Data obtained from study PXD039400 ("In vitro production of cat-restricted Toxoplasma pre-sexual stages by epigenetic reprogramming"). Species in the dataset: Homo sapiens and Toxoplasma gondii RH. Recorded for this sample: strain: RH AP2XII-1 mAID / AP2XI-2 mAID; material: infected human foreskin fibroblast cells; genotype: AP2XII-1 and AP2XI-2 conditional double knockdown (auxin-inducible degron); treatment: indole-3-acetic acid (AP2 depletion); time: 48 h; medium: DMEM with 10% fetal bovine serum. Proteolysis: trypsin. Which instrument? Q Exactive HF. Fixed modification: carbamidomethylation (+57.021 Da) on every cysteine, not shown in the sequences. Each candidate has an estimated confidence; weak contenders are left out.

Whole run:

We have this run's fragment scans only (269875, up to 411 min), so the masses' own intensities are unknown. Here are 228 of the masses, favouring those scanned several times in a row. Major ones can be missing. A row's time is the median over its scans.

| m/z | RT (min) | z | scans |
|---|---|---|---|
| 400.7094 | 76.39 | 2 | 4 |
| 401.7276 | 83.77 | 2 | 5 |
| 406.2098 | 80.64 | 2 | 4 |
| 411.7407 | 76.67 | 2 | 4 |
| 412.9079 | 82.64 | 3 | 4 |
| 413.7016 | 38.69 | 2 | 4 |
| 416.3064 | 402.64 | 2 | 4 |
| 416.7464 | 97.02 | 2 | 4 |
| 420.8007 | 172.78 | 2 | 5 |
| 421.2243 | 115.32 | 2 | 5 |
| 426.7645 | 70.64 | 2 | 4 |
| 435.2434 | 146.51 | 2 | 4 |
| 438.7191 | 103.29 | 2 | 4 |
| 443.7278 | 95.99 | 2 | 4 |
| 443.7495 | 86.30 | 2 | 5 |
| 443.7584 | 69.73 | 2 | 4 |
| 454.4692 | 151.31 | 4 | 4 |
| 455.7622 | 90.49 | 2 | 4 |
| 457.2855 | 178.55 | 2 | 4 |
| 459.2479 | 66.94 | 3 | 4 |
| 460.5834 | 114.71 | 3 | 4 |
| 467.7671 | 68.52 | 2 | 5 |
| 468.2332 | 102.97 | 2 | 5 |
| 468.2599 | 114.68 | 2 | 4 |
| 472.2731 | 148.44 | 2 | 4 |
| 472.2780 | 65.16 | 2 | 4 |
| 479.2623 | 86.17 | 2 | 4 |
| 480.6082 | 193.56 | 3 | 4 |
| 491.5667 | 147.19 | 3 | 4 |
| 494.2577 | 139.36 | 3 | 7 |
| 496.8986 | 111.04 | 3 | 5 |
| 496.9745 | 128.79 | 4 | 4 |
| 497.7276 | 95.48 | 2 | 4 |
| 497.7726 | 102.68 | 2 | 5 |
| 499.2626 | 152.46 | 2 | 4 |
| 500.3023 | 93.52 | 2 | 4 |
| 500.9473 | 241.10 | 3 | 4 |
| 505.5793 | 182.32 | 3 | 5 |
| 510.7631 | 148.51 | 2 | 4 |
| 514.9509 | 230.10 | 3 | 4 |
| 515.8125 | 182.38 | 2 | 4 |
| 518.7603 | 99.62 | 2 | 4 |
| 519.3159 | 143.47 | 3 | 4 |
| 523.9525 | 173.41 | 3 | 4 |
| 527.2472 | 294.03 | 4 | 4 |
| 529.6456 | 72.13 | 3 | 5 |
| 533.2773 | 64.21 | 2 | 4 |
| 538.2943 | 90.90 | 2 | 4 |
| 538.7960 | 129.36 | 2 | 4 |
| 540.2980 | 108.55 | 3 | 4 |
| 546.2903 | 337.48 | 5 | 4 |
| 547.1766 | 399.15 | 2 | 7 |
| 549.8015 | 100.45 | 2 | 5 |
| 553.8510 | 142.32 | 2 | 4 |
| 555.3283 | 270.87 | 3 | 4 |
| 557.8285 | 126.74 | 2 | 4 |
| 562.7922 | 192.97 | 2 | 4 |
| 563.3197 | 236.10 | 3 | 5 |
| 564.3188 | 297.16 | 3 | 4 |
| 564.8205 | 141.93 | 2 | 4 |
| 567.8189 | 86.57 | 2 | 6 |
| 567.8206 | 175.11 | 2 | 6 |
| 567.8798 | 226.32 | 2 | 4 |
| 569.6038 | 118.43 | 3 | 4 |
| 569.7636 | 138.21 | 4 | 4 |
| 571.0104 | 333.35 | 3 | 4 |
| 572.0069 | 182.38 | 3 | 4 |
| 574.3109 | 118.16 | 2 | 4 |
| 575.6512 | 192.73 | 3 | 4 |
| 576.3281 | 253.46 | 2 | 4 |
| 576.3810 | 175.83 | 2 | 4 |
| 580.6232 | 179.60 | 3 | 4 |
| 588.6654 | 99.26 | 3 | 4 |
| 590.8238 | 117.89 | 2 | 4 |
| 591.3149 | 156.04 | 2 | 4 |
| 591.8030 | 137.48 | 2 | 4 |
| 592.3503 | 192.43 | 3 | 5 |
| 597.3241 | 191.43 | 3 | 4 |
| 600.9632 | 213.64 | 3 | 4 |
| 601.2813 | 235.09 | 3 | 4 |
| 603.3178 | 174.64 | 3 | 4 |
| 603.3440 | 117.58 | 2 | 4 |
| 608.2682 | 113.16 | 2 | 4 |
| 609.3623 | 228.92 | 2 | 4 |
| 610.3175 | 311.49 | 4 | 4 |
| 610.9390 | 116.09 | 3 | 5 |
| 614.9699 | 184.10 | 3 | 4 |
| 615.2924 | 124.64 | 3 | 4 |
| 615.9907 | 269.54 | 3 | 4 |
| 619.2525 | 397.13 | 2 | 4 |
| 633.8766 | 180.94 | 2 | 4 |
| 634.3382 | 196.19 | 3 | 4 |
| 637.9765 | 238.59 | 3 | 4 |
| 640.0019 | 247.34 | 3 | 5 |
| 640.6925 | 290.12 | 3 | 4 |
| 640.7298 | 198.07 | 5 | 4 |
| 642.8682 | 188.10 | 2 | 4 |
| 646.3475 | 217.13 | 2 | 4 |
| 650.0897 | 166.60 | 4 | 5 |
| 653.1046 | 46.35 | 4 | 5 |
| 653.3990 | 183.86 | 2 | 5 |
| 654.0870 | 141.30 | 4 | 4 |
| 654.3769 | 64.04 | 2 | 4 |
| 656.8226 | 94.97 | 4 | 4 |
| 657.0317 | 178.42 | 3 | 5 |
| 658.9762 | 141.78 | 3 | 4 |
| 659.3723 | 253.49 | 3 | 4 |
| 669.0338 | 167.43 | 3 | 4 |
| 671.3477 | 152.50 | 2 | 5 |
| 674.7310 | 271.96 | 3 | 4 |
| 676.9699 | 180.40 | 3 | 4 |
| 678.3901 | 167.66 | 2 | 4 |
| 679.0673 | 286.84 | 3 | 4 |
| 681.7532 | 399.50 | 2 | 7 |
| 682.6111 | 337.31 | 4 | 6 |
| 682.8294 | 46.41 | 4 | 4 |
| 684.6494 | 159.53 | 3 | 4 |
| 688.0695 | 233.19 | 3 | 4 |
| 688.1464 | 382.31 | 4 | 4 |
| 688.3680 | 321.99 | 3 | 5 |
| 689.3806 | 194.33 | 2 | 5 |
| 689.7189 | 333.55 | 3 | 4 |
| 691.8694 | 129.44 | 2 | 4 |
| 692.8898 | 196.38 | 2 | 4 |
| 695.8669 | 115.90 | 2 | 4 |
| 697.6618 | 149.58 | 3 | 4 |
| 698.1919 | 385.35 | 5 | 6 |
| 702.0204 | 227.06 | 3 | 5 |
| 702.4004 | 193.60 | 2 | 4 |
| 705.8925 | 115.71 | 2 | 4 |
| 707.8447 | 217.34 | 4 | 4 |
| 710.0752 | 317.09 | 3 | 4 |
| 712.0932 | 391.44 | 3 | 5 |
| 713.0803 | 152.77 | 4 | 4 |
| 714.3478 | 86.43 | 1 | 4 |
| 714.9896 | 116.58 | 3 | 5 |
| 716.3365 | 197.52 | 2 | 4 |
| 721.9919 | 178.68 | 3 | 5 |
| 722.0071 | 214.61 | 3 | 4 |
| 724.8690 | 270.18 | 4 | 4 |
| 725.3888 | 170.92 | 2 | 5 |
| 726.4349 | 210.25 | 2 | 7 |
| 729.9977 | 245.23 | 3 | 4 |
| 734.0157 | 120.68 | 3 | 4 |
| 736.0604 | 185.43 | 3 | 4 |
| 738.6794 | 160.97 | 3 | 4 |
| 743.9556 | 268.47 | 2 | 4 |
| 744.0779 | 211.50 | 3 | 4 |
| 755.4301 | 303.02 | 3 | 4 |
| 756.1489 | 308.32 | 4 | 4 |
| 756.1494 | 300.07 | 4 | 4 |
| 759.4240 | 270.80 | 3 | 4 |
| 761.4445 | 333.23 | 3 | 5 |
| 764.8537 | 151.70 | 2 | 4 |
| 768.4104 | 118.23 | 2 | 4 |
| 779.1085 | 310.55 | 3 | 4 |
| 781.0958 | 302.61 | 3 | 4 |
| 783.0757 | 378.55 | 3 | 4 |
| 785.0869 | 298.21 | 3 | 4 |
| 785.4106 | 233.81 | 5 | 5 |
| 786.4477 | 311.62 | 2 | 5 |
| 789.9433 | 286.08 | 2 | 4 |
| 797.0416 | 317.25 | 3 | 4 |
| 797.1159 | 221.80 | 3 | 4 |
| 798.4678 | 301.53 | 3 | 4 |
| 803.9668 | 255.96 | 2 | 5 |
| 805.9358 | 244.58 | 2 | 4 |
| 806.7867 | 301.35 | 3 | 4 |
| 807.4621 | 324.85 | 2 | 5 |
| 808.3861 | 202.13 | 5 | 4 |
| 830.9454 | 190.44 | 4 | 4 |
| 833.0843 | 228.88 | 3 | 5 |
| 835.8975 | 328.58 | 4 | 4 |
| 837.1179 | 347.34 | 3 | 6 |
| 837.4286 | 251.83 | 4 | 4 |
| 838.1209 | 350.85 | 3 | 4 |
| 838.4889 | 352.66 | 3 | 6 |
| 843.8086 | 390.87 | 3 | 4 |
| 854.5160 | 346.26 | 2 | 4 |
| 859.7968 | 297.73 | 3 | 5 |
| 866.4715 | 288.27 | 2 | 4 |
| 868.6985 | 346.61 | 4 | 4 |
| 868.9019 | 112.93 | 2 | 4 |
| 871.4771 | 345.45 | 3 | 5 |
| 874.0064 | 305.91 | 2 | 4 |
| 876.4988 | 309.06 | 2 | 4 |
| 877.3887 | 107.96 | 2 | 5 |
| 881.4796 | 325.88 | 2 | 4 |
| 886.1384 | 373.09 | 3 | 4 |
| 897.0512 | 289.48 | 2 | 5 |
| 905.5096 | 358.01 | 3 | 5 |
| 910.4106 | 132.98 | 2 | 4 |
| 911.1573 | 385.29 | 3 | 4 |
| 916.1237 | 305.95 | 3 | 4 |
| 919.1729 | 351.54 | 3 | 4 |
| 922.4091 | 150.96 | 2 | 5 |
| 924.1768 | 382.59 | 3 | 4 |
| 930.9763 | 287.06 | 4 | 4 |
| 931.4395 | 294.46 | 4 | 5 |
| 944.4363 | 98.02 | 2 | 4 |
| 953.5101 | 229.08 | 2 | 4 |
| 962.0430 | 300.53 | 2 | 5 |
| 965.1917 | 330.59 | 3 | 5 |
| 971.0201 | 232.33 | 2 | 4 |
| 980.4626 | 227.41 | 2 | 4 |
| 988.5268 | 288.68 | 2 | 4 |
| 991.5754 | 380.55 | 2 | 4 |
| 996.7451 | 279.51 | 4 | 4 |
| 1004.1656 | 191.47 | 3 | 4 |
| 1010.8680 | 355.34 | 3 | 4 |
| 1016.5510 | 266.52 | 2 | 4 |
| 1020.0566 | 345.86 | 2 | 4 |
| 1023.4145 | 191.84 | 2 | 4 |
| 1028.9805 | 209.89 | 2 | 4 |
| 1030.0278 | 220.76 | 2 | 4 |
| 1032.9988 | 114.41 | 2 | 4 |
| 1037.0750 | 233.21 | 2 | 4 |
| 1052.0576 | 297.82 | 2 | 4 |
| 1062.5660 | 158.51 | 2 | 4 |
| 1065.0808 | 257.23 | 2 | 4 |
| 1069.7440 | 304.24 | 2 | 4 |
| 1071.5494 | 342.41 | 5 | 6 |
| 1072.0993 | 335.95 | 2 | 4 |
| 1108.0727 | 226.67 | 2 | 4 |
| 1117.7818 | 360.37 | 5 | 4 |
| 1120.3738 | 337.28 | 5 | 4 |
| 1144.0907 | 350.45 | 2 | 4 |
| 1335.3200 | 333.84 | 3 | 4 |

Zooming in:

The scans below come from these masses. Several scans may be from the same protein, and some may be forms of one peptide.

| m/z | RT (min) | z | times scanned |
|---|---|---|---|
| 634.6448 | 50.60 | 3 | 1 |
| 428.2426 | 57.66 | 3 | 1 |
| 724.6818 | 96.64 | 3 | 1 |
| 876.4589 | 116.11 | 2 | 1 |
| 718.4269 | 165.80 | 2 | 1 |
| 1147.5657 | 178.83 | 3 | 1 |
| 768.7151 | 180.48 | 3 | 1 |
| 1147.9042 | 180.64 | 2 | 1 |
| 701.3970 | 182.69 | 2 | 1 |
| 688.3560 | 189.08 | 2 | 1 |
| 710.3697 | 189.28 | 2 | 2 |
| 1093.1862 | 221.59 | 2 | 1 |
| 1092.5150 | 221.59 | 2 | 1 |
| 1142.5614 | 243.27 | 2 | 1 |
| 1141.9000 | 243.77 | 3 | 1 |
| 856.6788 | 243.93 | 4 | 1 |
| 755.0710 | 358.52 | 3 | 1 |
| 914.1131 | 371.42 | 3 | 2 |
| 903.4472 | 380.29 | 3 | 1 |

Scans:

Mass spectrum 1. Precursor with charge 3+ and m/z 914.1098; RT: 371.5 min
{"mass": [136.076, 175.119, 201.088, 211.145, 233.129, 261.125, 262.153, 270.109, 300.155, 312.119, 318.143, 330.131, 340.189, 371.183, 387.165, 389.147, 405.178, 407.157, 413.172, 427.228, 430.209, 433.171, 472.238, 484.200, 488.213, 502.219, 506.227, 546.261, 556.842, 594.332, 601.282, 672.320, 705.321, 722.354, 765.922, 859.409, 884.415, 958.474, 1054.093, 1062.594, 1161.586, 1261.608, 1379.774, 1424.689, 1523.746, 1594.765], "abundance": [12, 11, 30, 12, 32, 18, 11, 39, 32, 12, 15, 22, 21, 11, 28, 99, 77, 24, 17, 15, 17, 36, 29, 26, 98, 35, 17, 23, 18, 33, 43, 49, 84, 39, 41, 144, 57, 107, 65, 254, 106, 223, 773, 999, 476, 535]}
Call: DGPYITAEEAVAVYTTTVHW(+31.99)LESR (0.85) / another sequence or form (0.15)
Peak labels:
136.08 → imm(Y)
175.12 → y1
201.09 → AE internal
233.13 → PY-CO internal
261.13 → PY internal
262.15 → y2
270.11 → b3
300.16 → EAV internal
312.12 → AEE-H2O internal
330.13 → AEE internal
405.18 → a4
430.21 → y6++
433.17 → b4
546.26 → b5
705.32 → y5-NH3
722.35 → y5
859.41 → y6
958.47 → y7
1261.61 → y10
1424.69 → y11
1523.75 → y12
1594.77 → y13

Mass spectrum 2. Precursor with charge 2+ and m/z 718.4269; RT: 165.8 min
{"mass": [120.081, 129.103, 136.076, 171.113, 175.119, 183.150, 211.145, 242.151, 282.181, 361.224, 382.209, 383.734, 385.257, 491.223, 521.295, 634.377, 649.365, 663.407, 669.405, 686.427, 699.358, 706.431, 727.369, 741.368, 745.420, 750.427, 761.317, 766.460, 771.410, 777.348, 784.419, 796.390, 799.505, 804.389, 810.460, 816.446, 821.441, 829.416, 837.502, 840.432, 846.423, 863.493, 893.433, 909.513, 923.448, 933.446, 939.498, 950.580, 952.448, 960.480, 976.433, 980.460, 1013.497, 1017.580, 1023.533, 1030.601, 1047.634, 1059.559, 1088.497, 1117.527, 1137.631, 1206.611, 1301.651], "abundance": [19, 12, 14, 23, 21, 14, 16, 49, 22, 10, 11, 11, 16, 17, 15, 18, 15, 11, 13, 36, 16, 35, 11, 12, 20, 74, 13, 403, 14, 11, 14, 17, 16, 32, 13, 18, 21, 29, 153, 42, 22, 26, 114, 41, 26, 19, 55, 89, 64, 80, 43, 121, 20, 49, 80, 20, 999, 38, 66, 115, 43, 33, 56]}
Call: VAAFPLAPGVQPLR (0.99)
Peak labels:
120.08 → imm(F)
171.11 → b2
175.12 → y1
183.15 → PL-CO internal
211.15 → PL internal
242.15 → b3
282.18 → PLA internal
382.21 → PGVQ internal
383.73 → y7++
385.26 → y3
669.41 → y6
766.46 → y7
837.50 → y8
950.58 → y9
1030.60 → y10-NH3
1047.63 → y10

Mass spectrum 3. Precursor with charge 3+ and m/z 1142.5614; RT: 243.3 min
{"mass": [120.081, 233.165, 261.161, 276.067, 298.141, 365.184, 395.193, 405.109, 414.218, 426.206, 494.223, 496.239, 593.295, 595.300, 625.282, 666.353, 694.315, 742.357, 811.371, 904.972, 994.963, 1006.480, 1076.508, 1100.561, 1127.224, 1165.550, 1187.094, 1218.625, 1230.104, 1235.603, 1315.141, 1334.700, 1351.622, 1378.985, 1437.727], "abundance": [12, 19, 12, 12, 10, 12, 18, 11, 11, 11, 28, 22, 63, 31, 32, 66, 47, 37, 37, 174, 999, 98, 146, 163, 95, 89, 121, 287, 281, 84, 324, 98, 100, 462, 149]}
Call: VLEPETLEGSPALVPPAETEEGTAAQIAEEMSK isolated at M+2 (0.60) / another sequence or form (0.40)
Peak labels:
298.14 → PAE internal
365.18 → y3
395.19 → y7-H2O++
494.22 → y4
496.24 → PPAET internal
625.28 → PPAETE internal
694.32 → y6
994.96 → y19++
1006.48 → y9
1235.60 → y12

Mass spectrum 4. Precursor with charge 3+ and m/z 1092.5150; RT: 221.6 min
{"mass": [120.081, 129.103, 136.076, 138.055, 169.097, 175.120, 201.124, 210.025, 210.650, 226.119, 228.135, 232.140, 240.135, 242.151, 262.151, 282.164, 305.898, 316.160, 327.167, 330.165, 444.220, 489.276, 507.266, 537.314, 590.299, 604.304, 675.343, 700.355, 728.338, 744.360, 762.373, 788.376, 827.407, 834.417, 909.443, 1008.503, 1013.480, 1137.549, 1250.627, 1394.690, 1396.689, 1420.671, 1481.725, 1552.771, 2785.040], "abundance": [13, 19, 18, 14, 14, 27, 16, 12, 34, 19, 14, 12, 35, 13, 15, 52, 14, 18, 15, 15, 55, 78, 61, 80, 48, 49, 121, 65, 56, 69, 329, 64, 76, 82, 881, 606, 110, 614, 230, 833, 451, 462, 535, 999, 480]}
Call: EKPFDGSSASVSSSLDEASGSLEVFSADNLSR (0.90)
Peak labels:
120.08 → imm(F)
169.10 → b3-H2O++
175.12 → y1
201.12 → SL internal
228.14 → NL internal
240.14 → b2-H2O
262.15 → y2
330.17 → SLE internal
489.28 → y4
604.30 → y5
675.34 → y6
744.36 → y7-H2O
762.37 → y7
909.44 → y8
1008.50 → y9
1137.55 → y10
1250.63 → y11
1394.69 → y13
1481.73 → y14
1552.77 → y15

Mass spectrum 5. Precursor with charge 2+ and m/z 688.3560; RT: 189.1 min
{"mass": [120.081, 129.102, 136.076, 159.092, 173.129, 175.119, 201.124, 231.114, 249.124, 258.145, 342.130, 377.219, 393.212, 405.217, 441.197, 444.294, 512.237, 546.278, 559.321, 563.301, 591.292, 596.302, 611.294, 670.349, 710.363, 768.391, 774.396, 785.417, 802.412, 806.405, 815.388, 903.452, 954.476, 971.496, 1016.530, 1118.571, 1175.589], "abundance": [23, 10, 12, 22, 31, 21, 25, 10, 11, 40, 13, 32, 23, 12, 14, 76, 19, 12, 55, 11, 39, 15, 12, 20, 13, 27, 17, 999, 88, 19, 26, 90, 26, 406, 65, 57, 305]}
Call: SLGFWPEDVAVR (0.99)
Peak labels:
120.08 → imm(F)
159.09 → imm(W)
173.13 → a2
175.12 → y1
201.12 → b2
258.15 → b3
342.13 → PED internal
377.22 → a4
393.21 → y7++
405.22 → b4
441.20 → PEDV internal
444.29 → y4
512.24 → PEDVA internal
559.32 → y5
563.30 → a5
591.29 → b5
670.35 → y6-H2O
768.39 → y7-NH3
785.42 → y7
954.48 → y8-NH3
971.50 → y8
1118.57 → y9
1175.59 → y10

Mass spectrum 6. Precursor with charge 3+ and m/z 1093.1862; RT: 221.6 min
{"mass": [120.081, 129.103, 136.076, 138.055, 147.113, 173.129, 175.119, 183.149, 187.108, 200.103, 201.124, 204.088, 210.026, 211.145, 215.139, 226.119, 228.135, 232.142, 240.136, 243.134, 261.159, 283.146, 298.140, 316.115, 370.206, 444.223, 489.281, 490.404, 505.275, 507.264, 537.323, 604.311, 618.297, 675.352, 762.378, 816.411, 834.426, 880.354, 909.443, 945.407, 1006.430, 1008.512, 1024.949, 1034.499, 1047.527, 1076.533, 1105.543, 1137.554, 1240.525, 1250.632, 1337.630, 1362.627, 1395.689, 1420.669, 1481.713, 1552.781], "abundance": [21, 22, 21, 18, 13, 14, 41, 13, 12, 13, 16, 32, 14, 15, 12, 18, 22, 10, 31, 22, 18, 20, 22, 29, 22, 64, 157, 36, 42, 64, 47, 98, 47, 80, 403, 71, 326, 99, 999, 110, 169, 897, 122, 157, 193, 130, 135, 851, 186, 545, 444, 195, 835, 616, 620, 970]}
Call: EKPFDGSSASVSSSLDEASGSLEVFSADNLSR isolated at M+2 (0.90)
Peak labels:
120.08 → imm(F)
173.13 → SL-CO internal
175.12 → y1
187.11 → SV internal
201.12 → SL internal
215.14 → LE-CO internal
228.14 → NL internal
240.14 → b2-H2O
243.13 → LE internal
316.12 → DEA internal
489.28 → y4
604.31 → y5
675.35 → y6
762.38 → y7
909.44 → y8
1006.43 → b10
1008.51 → y9
1137.55 → y10
1250.63 → y11
1481.71 → y14
1552.78 → y15

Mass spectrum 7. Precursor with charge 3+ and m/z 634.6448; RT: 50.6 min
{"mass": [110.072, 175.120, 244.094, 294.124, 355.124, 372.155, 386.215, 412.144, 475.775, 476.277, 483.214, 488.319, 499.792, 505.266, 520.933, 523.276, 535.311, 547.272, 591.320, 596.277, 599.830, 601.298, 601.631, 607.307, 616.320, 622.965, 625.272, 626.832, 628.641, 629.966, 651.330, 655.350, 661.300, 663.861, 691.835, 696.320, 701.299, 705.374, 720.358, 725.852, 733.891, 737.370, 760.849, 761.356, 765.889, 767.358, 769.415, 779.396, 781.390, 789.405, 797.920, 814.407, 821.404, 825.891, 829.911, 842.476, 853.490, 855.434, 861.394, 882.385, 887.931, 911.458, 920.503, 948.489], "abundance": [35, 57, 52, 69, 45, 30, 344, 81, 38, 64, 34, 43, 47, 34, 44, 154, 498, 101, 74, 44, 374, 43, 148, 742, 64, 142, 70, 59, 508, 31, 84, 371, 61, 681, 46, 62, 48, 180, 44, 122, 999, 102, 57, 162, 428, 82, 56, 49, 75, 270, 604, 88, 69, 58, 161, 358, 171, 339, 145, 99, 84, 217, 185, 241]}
Call: QDQGM(+15.99)QEARPQEVLTR (0.99)
Peak labels:
175.12 → y1
244.09 → b2
355.12 → b3-NH3
372.16 → b3
412.14 → b4-NH3
488.32 → y4
499.79 → y8++
535.31 → y9++
591.32 → y10-NH3++
599.83 → y10++
628.64 → parent-H2O+++
655.35 → y11-NH3++
663.86 → y11++
733.89 → y13-CH4SO++
737.37 → y12++
765.89 → y13++
797.92 → y14-CH4SO++
821.40 → y14-NH3++
829.91 → y14++
842.48 → y7
Looks chimeric with: NPWNEDQQHGGLSCEQQHPGGR (4+), giving y4 386.22, y5 523.28, y6 651.33, y7 779.40

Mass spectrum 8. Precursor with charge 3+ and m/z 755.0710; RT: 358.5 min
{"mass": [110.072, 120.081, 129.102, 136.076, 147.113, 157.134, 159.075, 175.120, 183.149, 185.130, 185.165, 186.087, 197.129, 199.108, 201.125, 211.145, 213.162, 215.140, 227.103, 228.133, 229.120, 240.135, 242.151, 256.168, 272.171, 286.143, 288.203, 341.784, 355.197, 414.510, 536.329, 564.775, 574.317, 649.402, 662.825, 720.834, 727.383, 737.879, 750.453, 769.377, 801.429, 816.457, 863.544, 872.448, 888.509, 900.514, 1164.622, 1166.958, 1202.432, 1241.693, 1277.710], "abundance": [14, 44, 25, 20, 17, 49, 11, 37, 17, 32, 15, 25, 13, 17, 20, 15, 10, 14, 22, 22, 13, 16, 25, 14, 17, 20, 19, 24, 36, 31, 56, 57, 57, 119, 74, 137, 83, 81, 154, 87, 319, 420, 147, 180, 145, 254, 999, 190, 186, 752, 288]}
Call: ALANFDPEKIGEDLTLTFLR (0.99)
Peak labels:
120.08 → imm(F)
157.13 → a2
175.12 → y1
185.13 → b2
186.09 → AN internal
197.13 → LT-H2O internal
199.11 → PE-CO internal
201.13 → DL-CO internal
215.14 → LT internal
227.10 → PE internal
229.12 → DL internal
256.17 → b3
288.20 → y2
355.20 → PEK internal
536.33 → y4
649.40 → y5
750.45 → y6
816.46 → y14++
863.54 → y7
1164.62 → y10
1277.71 → y11

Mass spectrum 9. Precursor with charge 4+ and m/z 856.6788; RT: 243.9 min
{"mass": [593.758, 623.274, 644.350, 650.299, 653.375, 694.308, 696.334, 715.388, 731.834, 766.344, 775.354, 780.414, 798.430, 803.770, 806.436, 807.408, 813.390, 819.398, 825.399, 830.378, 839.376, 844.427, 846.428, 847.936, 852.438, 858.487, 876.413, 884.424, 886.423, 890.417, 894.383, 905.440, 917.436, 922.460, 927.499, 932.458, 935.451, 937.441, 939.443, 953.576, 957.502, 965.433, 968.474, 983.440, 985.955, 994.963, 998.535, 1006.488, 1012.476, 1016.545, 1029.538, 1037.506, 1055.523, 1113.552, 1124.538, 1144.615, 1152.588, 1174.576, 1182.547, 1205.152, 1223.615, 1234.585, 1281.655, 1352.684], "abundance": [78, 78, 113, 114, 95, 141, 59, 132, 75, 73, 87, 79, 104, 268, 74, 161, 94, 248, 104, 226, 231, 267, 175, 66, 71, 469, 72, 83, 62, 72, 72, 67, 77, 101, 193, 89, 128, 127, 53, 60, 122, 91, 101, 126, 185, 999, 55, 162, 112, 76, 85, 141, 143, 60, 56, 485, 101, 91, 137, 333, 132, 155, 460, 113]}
Call: VLEPETLEGSPALVPPAETEEGTAAQIAEEMSK (0.90)
Peak labels:
623.27 → y5
694.31 → y6
917.44 → y8-H2O
935.45 → y8
985.96 → y19-H2O++
994.96 → y19++
1006.49 → y9
1037.51 → b10-H2O
1055.52 → b10
1152.59 → b11
1223.62 → b12

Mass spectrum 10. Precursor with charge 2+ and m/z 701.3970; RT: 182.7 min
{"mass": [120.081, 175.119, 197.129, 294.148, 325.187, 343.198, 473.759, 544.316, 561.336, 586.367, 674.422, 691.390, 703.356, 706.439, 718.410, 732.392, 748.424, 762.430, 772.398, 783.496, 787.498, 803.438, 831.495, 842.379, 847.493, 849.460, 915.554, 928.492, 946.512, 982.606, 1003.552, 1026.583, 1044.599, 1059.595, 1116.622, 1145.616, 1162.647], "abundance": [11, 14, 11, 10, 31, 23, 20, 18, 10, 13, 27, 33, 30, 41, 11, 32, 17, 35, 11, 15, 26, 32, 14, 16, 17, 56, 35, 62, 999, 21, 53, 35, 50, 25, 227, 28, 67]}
Call: TAIGLPSAFGLAGAR (0.99)
Peak labels:
120.08 → imm(F)
175.12 → y1
325.19 → b4-H2O
343.20 → b4
473.76 → y10++
544.32 → y6
691.39 → y7
762.43 → y8
849.46 → y9
946.51 → y10
1059.60 → y11
1116.62 → y12

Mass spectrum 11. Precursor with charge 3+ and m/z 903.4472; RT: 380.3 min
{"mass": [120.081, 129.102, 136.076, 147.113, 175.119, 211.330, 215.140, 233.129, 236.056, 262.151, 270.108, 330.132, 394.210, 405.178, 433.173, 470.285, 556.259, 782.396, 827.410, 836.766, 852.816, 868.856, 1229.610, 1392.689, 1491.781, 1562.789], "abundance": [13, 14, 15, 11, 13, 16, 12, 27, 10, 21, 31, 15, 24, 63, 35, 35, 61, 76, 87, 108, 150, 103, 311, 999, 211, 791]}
Compared with scan 1, the neutral mass is about 31.99 Da lighter. Shared peaks include that scan's b3, b4, y1 and y2. Shifted by that mass: that scan's y6 to 827.41, y10 to 1229.61, y11 to 1392.69, y12 to 1491.78, y13 to 1562.79.
Call: DGPYITAEEAVAVYTTTVHWLESR (0.90)
Peak labels:
136.08 → imm(Y)
175.12 → y1
215.14 → IT internal
262.15 → y2
270.11 → b3
330.13 → AEE internal
405.18 → a4
433.17 → b4
827.41 → y6
1229.61 → y10
1392.69 → y11
1491.78 → y12
1562.79 → y13

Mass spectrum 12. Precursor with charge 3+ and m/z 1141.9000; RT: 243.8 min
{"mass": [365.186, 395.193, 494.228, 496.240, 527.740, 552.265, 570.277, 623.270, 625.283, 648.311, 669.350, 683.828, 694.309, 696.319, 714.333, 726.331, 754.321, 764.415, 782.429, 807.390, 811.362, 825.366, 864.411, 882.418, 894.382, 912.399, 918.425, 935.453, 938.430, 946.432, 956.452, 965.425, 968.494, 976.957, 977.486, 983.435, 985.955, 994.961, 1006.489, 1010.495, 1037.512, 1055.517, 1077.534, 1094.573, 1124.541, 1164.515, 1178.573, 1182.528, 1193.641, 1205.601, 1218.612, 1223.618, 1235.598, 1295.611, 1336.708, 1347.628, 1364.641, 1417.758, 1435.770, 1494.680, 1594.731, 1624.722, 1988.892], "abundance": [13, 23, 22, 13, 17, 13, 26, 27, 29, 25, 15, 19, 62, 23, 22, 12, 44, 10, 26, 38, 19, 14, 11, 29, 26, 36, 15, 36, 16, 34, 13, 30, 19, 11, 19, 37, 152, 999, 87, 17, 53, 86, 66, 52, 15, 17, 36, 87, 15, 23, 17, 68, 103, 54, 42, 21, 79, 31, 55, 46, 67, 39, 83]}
Same neutral mass as scan 9, at another charge and at about the same time. Recurring here: scan 9's b10, b12, y5, y6, y8, y9 and y19++.
Call: VLEPETLEGSPALVPPAETEEGTAAQIAEEMSK (0.99)
Peak labels:
365.19 → y3
395.19 → y7-H2O++
494.23 → y4
496.24 → PPAET internal
570.28 → PETLE internal
623.27 → y5
625.28 → PPAETE internal
669.35 → b6
694.31 → y6
764.42 → b7-H2O
782.43 → b7
807.39 → y7
918.43 → y8-NH3
935.45 → y8
946.43 → y18++
968.49 → b9
985.96 → y19-H2O++
994.96 → y19++
1006.49 → y9
1037.51 → b10-H2O
1055.52 → b10
1077.53 → y10
1178.57 → y11
1205.60 → b12-H2O
1223.62 → b12
1235.60 → y12
1336.71 → b13
1364.64 → y13
1417.76 → b14-H2O
1435.77 → b14
1594.73 → y15

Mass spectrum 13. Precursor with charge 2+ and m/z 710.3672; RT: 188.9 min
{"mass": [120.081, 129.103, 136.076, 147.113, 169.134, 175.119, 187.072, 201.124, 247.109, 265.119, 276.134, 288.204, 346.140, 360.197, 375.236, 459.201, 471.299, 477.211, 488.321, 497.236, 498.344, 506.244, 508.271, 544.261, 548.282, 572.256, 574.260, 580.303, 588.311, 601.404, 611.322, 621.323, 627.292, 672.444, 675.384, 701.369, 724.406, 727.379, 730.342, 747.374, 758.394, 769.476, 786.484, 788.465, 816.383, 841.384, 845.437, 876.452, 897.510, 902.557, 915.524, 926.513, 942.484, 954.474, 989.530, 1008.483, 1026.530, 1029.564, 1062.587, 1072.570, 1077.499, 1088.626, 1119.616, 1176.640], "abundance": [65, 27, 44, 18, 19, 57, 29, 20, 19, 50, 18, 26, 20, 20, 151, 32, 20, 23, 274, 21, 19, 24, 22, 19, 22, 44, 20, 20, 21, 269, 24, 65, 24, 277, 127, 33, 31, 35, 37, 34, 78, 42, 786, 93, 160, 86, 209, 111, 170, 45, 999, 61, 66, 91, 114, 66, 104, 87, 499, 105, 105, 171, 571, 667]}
Call: GGEGGFENAILSLR (0.99)
Peak labels:
120.08 → imm(F)
175.12 → y1
187.07 → GE internal
201.12 → LS internal
288.20 → y2
375.24 → y3
471.30 → y4-NH3
488.32 → y4
580.30 → y11-NH3++
601.40 → y5
672.44 → y6
701.37 → parent-H2O++
786.48 → y7
897.51 → y8-H2O
915.52 → y8
1062.59 → y9
1119.62 → y10
1176.64 → y11

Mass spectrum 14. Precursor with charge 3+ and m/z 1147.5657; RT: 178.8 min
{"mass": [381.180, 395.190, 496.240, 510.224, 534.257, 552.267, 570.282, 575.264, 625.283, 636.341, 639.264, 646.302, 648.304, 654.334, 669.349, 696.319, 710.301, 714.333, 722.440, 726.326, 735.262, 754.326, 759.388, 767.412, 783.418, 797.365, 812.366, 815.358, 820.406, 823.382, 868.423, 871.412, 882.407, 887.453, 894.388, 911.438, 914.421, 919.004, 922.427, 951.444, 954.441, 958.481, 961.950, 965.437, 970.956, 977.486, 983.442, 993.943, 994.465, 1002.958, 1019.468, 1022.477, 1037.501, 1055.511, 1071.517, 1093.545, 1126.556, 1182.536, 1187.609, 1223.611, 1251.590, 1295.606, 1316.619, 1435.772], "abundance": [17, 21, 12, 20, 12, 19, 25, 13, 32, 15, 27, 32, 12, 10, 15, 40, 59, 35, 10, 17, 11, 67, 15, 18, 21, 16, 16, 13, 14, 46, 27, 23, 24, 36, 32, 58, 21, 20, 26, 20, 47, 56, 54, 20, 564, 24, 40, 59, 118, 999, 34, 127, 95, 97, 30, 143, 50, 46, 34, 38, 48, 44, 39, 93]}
Call: VLEPETLEGSPALVPPAETEEGTAAQIAEEM(+15.99)SK isolated at M+1 (0.90)
Peak labels:
381.18 → y3
395.19 → PPAE internal
496.24 → PPAET internal
510.22 → y4
575.26 → y5-CH4SO
625.28 → PPAETE internal
639.26 → y5
646.30 → y6-CH4SO
669.35 → b6
710.30 → y6
759.39 → y7-CH4SO
797.37 → y15-NH3++
823.38 → y7
922.43 → y18-CH4SO++
951.44 → y8
954.44 → y18++
958.48 → y9-CH4SO
970.96 → y19-CH4SO++
993.94 → y19-H2O++
1002.96 → y19++
1022.48 → y9
1037.50 → b10-H2O
1055.51 → b10
1223.61 → b12
1251.59 → y12
1435.77 → b14

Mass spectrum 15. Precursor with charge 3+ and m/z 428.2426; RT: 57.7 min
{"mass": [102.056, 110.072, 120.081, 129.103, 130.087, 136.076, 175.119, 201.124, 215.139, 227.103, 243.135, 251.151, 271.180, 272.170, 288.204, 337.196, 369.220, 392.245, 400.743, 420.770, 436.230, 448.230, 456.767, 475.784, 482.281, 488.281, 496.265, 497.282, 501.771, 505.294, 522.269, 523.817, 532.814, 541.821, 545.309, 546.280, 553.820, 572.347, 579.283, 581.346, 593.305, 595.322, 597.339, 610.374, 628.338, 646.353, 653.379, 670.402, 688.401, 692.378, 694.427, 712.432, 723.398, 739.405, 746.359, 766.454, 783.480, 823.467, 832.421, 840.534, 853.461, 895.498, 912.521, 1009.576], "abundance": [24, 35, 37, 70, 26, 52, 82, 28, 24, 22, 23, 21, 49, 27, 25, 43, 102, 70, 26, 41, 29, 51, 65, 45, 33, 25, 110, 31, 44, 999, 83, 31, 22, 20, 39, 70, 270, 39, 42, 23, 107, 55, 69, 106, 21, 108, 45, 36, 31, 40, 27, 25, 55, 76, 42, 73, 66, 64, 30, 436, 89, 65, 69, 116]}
Call: SSPPEIELRPR isolated at M+2 (0.99)
Peak labels:
102.06 → imm(E)
175.12 → y1
215.14 → EI-CO internal
227.10 → PE internal
243.14 → EI internal
271.18 → y4++
272.17 → y2
337.20 → y8+++
392.25 → y6++
456.77 → y7++
496.27 → b9-H2O++
505.29 → y8++
545.31 → y9-NH3++
553.82 → y9++
597.34 → y10++
653.38 → y5-NH3
670.40 → y5
766.45 → y6-NH3
783.48 → y6
895.50 → y7-NH3
912.52 → y7
1009.58 → y8

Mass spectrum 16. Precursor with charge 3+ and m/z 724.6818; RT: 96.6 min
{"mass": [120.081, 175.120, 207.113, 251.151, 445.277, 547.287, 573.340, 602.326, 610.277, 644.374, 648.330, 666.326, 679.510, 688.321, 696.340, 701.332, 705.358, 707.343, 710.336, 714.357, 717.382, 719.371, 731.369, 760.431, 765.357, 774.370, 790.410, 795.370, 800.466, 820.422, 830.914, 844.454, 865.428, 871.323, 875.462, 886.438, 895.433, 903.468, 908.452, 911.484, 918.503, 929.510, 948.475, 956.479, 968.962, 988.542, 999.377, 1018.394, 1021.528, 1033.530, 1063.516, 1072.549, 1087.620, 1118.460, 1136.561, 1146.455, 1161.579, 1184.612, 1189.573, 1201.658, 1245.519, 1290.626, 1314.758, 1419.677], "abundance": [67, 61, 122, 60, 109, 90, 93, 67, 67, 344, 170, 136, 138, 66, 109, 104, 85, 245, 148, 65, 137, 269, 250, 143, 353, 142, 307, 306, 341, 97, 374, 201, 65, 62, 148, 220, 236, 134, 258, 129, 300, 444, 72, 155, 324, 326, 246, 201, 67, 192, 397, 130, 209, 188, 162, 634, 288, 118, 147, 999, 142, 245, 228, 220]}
Call: SFFELQEEQDKAATATAER isolated at M+1 (0.99)
Peak labels:
120.08 → imm(F)
175.12 → y1
207.11 → a2
547.29 → y5
648.33 → y6
701.33 → y13-H2O++
710.34 → y13++
719.37 → y7
765.36 → y14-H2O++
774.37 → y14++
790.41 → y8
830.91 → y15++
886.44 → y16-H2O++
895.43 → y16++
918.50 → y9
968.96 → y17++
1033.53 → y10
1161.58 → y11
1290.63 → y12
1419.68 → y13

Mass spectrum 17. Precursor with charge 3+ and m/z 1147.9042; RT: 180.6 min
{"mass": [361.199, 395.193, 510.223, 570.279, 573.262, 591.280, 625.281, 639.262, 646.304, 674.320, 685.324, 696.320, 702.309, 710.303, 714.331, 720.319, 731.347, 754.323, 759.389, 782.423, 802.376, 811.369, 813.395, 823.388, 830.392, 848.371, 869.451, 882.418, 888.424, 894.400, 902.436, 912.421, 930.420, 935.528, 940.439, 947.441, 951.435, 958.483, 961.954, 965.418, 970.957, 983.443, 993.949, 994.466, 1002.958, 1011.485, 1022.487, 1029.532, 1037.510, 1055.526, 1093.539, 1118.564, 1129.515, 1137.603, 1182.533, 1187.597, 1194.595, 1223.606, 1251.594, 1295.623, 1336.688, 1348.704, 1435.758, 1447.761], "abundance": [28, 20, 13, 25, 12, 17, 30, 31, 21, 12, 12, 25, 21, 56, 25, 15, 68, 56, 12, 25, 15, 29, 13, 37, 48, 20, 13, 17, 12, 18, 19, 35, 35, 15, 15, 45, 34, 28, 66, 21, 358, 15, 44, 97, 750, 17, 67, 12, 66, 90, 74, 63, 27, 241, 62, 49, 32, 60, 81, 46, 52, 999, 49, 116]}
Call: VLEPETLEGSPALVPPAETEEGTAAQIAEEM(+15.99)SK isolated at M+2 (0.90)
Peak labels:
395.19 → PPAE internal
510.22 → y4
570.28 → PETLE internal
625.28 → PPAETE internal
639.26 → y5
646.30 → y6-CH4SO
710.30 → y6
759.39 → y7-CH4SO
782.42 → b7
823.39 → y7
951.44 → y8
958.48 → y9-CH4SO
970.96 → y19-CH4SO++
993.95 → y19-H2O++
1002.96 → y19++
1022.49 → y9
1037.51 → b10-H2O
1055.53 → b10
1093.54 → y10
1187.60 → y12-CH4SO
1223.61 → b12
1251.59 → y12
1336.69 → b13
1435.76 → b14

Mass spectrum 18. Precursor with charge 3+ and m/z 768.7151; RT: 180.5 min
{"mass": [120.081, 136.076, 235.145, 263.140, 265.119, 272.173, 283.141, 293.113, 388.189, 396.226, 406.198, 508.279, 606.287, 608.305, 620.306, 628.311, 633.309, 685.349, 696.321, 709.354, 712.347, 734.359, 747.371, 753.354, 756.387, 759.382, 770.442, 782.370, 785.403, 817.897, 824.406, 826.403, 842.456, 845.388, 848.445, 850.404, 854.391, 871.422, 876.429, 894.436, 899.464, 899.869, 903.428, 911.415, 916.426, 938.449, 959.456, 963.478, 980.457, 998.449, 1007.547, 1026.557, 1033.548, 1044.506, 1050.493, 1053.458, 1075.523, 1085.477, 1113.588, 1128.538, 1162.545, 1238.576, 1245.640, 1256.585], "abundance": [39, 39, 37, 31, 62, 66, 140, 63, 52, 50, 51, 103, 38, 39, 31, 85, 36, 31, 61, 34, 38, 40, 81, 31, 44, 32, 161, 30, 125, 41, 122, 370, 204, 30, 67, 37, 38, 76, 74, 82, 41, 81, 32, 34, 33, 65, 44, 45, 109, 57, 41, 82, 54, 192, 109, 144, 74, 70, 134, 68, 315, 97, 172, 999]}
Call: EYIFVPGQLPDGYKETFDGK isolated at M+1 (0.90)
Peak labels:
120.08 → imm(F)
136.08 → imm(Y)
265.12 → a2
283.14 → PGQ internal
293.11 → b2
388.19 → b3-H2O
396.23 → PGQL internal
406.20 → b3
608.31 → PGQLPD internal
696.32 → y6
817.90 → y15-NH3++
824.41 → y7
826.40 → y15++
1044.51 → y9
1050.49 → b18++
1238.58 → y11-H2O
1256.59 → y11

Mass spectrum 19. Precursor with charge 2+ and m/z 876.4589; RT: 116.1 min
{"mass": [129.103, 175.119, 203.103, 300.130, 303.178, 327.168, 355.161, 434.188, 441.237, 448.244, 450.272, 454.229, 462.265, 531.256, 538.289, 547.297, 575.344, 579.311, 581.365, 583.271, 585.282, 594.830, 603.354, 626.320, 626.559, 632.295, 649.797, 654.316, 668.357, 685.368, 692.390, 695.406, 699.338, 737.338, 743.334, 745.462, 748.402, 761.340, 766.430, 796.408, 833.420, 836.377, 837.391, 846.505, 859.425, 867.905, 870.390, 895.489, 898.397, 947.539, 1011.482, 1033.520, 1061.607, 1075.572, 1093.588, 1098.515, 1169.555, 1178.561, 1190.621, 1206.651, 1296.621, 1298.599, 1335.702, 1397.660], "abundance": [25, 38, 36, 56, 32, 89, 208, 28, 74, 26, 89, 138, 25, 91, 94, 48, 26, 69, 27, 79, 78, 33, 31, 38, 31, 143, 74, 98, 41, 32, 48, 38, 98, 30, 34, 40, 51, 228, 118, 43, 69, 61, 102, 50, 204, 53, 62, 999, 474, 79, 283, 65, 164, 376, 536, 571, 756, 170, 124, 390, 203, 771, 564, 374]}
Call: KPLLENAEPTIEVDSP (0.90)
Peak labels:
203.10 → y2
448.24 → b8++
538.29 → b10-H2O++
547.30 → b10++
581.37 → b5
594.83 → b11-H2O++
668.36 → b12++
695.41 → b6
895.49 → b8
1075.57 → b10-H2O
1093.59 → b10
1206.65 → b11
1335.70 → b12

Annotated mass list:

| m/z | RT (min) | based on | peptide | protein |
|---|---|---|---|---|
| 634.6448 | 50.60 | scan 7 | QDQGM(+15.99)QEARPQEVLTR | Rhoptry protein 6 (B6KB96) |
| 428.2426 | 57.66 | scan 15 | SSPPEIELRPR isolated at M+2 | tRNA (guanine(37)-N1)-methyltransferase (A0A0F7UXA0) |
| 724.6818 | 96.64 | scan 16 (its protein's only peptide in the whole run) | SFFELQEEQDKAATATAER isolated at M+1 | Putative transmembrane protein (A0A125YYW3) (rests on one peptide) |
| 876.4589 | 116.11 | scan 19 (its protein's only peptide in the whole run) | KPLLENAEPTIEVDSP | Putative transmembrane protein (A0A125YYW3) (rests on one peptide) |
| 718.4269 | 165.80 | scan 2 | VAAFPLAPGVQPLR | WD domain, G-beta repeat-containing protein (B9QBS0) |
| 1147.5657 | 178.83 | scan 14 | VLEPETLEGSPALVPPAETEEGTAAQIAEEM(+15.99)SK isolated at M+1 | Rhoptry protein 6 (B6KB96) |
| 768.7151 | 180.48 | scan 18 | EYIFVPGQLPDGYKETFDGK isolated at M+1 | WD domain, G-beta repeat-containing protein (B9QBS0) |
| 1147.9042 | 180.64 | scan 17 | VLEPETLEGSPALVPPAETEEGTAAQIAEEM(+15.99)SK isolated at M+2 | Rhoptry protein 6 (B6KB96) |
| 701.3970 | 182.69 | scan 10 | TAIGLPSAFGLAGAR | WD domain, G-beta repeat-containing protein (B9QBS0) |
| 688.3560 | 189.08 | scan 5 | SLGFWPEDVAVR | tRNA (guanine(37)-N1)-methyltransferase (A0A0F7UXA0) |
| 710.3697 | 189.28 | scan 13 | GGEGGFENAILSLR | WD domain, G-beta repeat-containing protein (B9QBS0) |
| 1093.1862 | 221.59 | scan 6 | EKPFDGSSASVSSSLDEASGSLEVFSADNLSR isolated at M+2 | WD domain, G-beta repeat-containing protein (B9QBS0) |
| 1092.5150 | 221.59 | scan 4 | EKPFDGSSASVSSSLDEASGSLEVFSADNLSR | WD domain, G-beta repeat-containing protein (B9QBS0) |
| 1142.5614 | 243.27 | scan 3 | VLEPETLEGSPALVPPAETEEGTAAQIAEEMSK isolated at M+2 (uncertain) | Rhoptry protein 6 (B6KB96), if the peptide is right |
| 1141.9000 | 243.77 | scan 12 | VLEPETLEGSPALVPPAETEEGTAAQIAEEMSK | Rhoptry protein 6 (B6KB96) |
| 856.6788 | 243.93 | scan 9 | VLEPETLEGSPALVPPAETEEGTAAQIAEEMSK | Rhoptry protein 6 (B6KB96) |
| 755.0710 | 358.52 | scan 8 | ALANFDPEKIGEDLTLTFLR | tRNA (guanine(37)-N1)-methyltransferase (A0A0F7UXA0) |
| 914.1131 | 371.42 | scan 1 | DGPYITAEEAVAVYTTTVHW(+31.99)LESR | PRPF8 |
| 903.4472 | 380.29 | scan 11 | DGPYITAEEAVAVYTTTVHWLESR | PRPF8 |

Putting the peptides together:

- Scans 2, 4, 6, 10, 13 and 18: 5 peptides of WD domain, G-beta repeat-containing protein (BN1205_076880, B9QBS0, Toxoplasma gondii). These scans cover residues 296-310, 650-663, 729-774 and 833-852 of its 1017 residues.
- Scans 5, 8 and 15: 3 peptides of tRNA (guanine(37)-N1)-methyltransferase (BN1205_103150, A0A0F7UXA0, Toxoplasma gondii). These scans cover residues 316-335, 840-850 and 854-865 of its 894 residues.
- Scans 7, 9, 12, 14 and 17: 2 peptides of Rhoptry protein 6 (BN1205_075810, B6KB96, Toxoplasma gondii). These scans cover residues 379-427 of its 480 residues. Scan 3 may belong here too.
- Scans 16 and 19: 2 peptides of Putative transmembrane protein (BN1205_005540, A0A125YYW3, Toxoplasma gondii). These scans cover residues 198-216 and 236-251 of its 251 residues.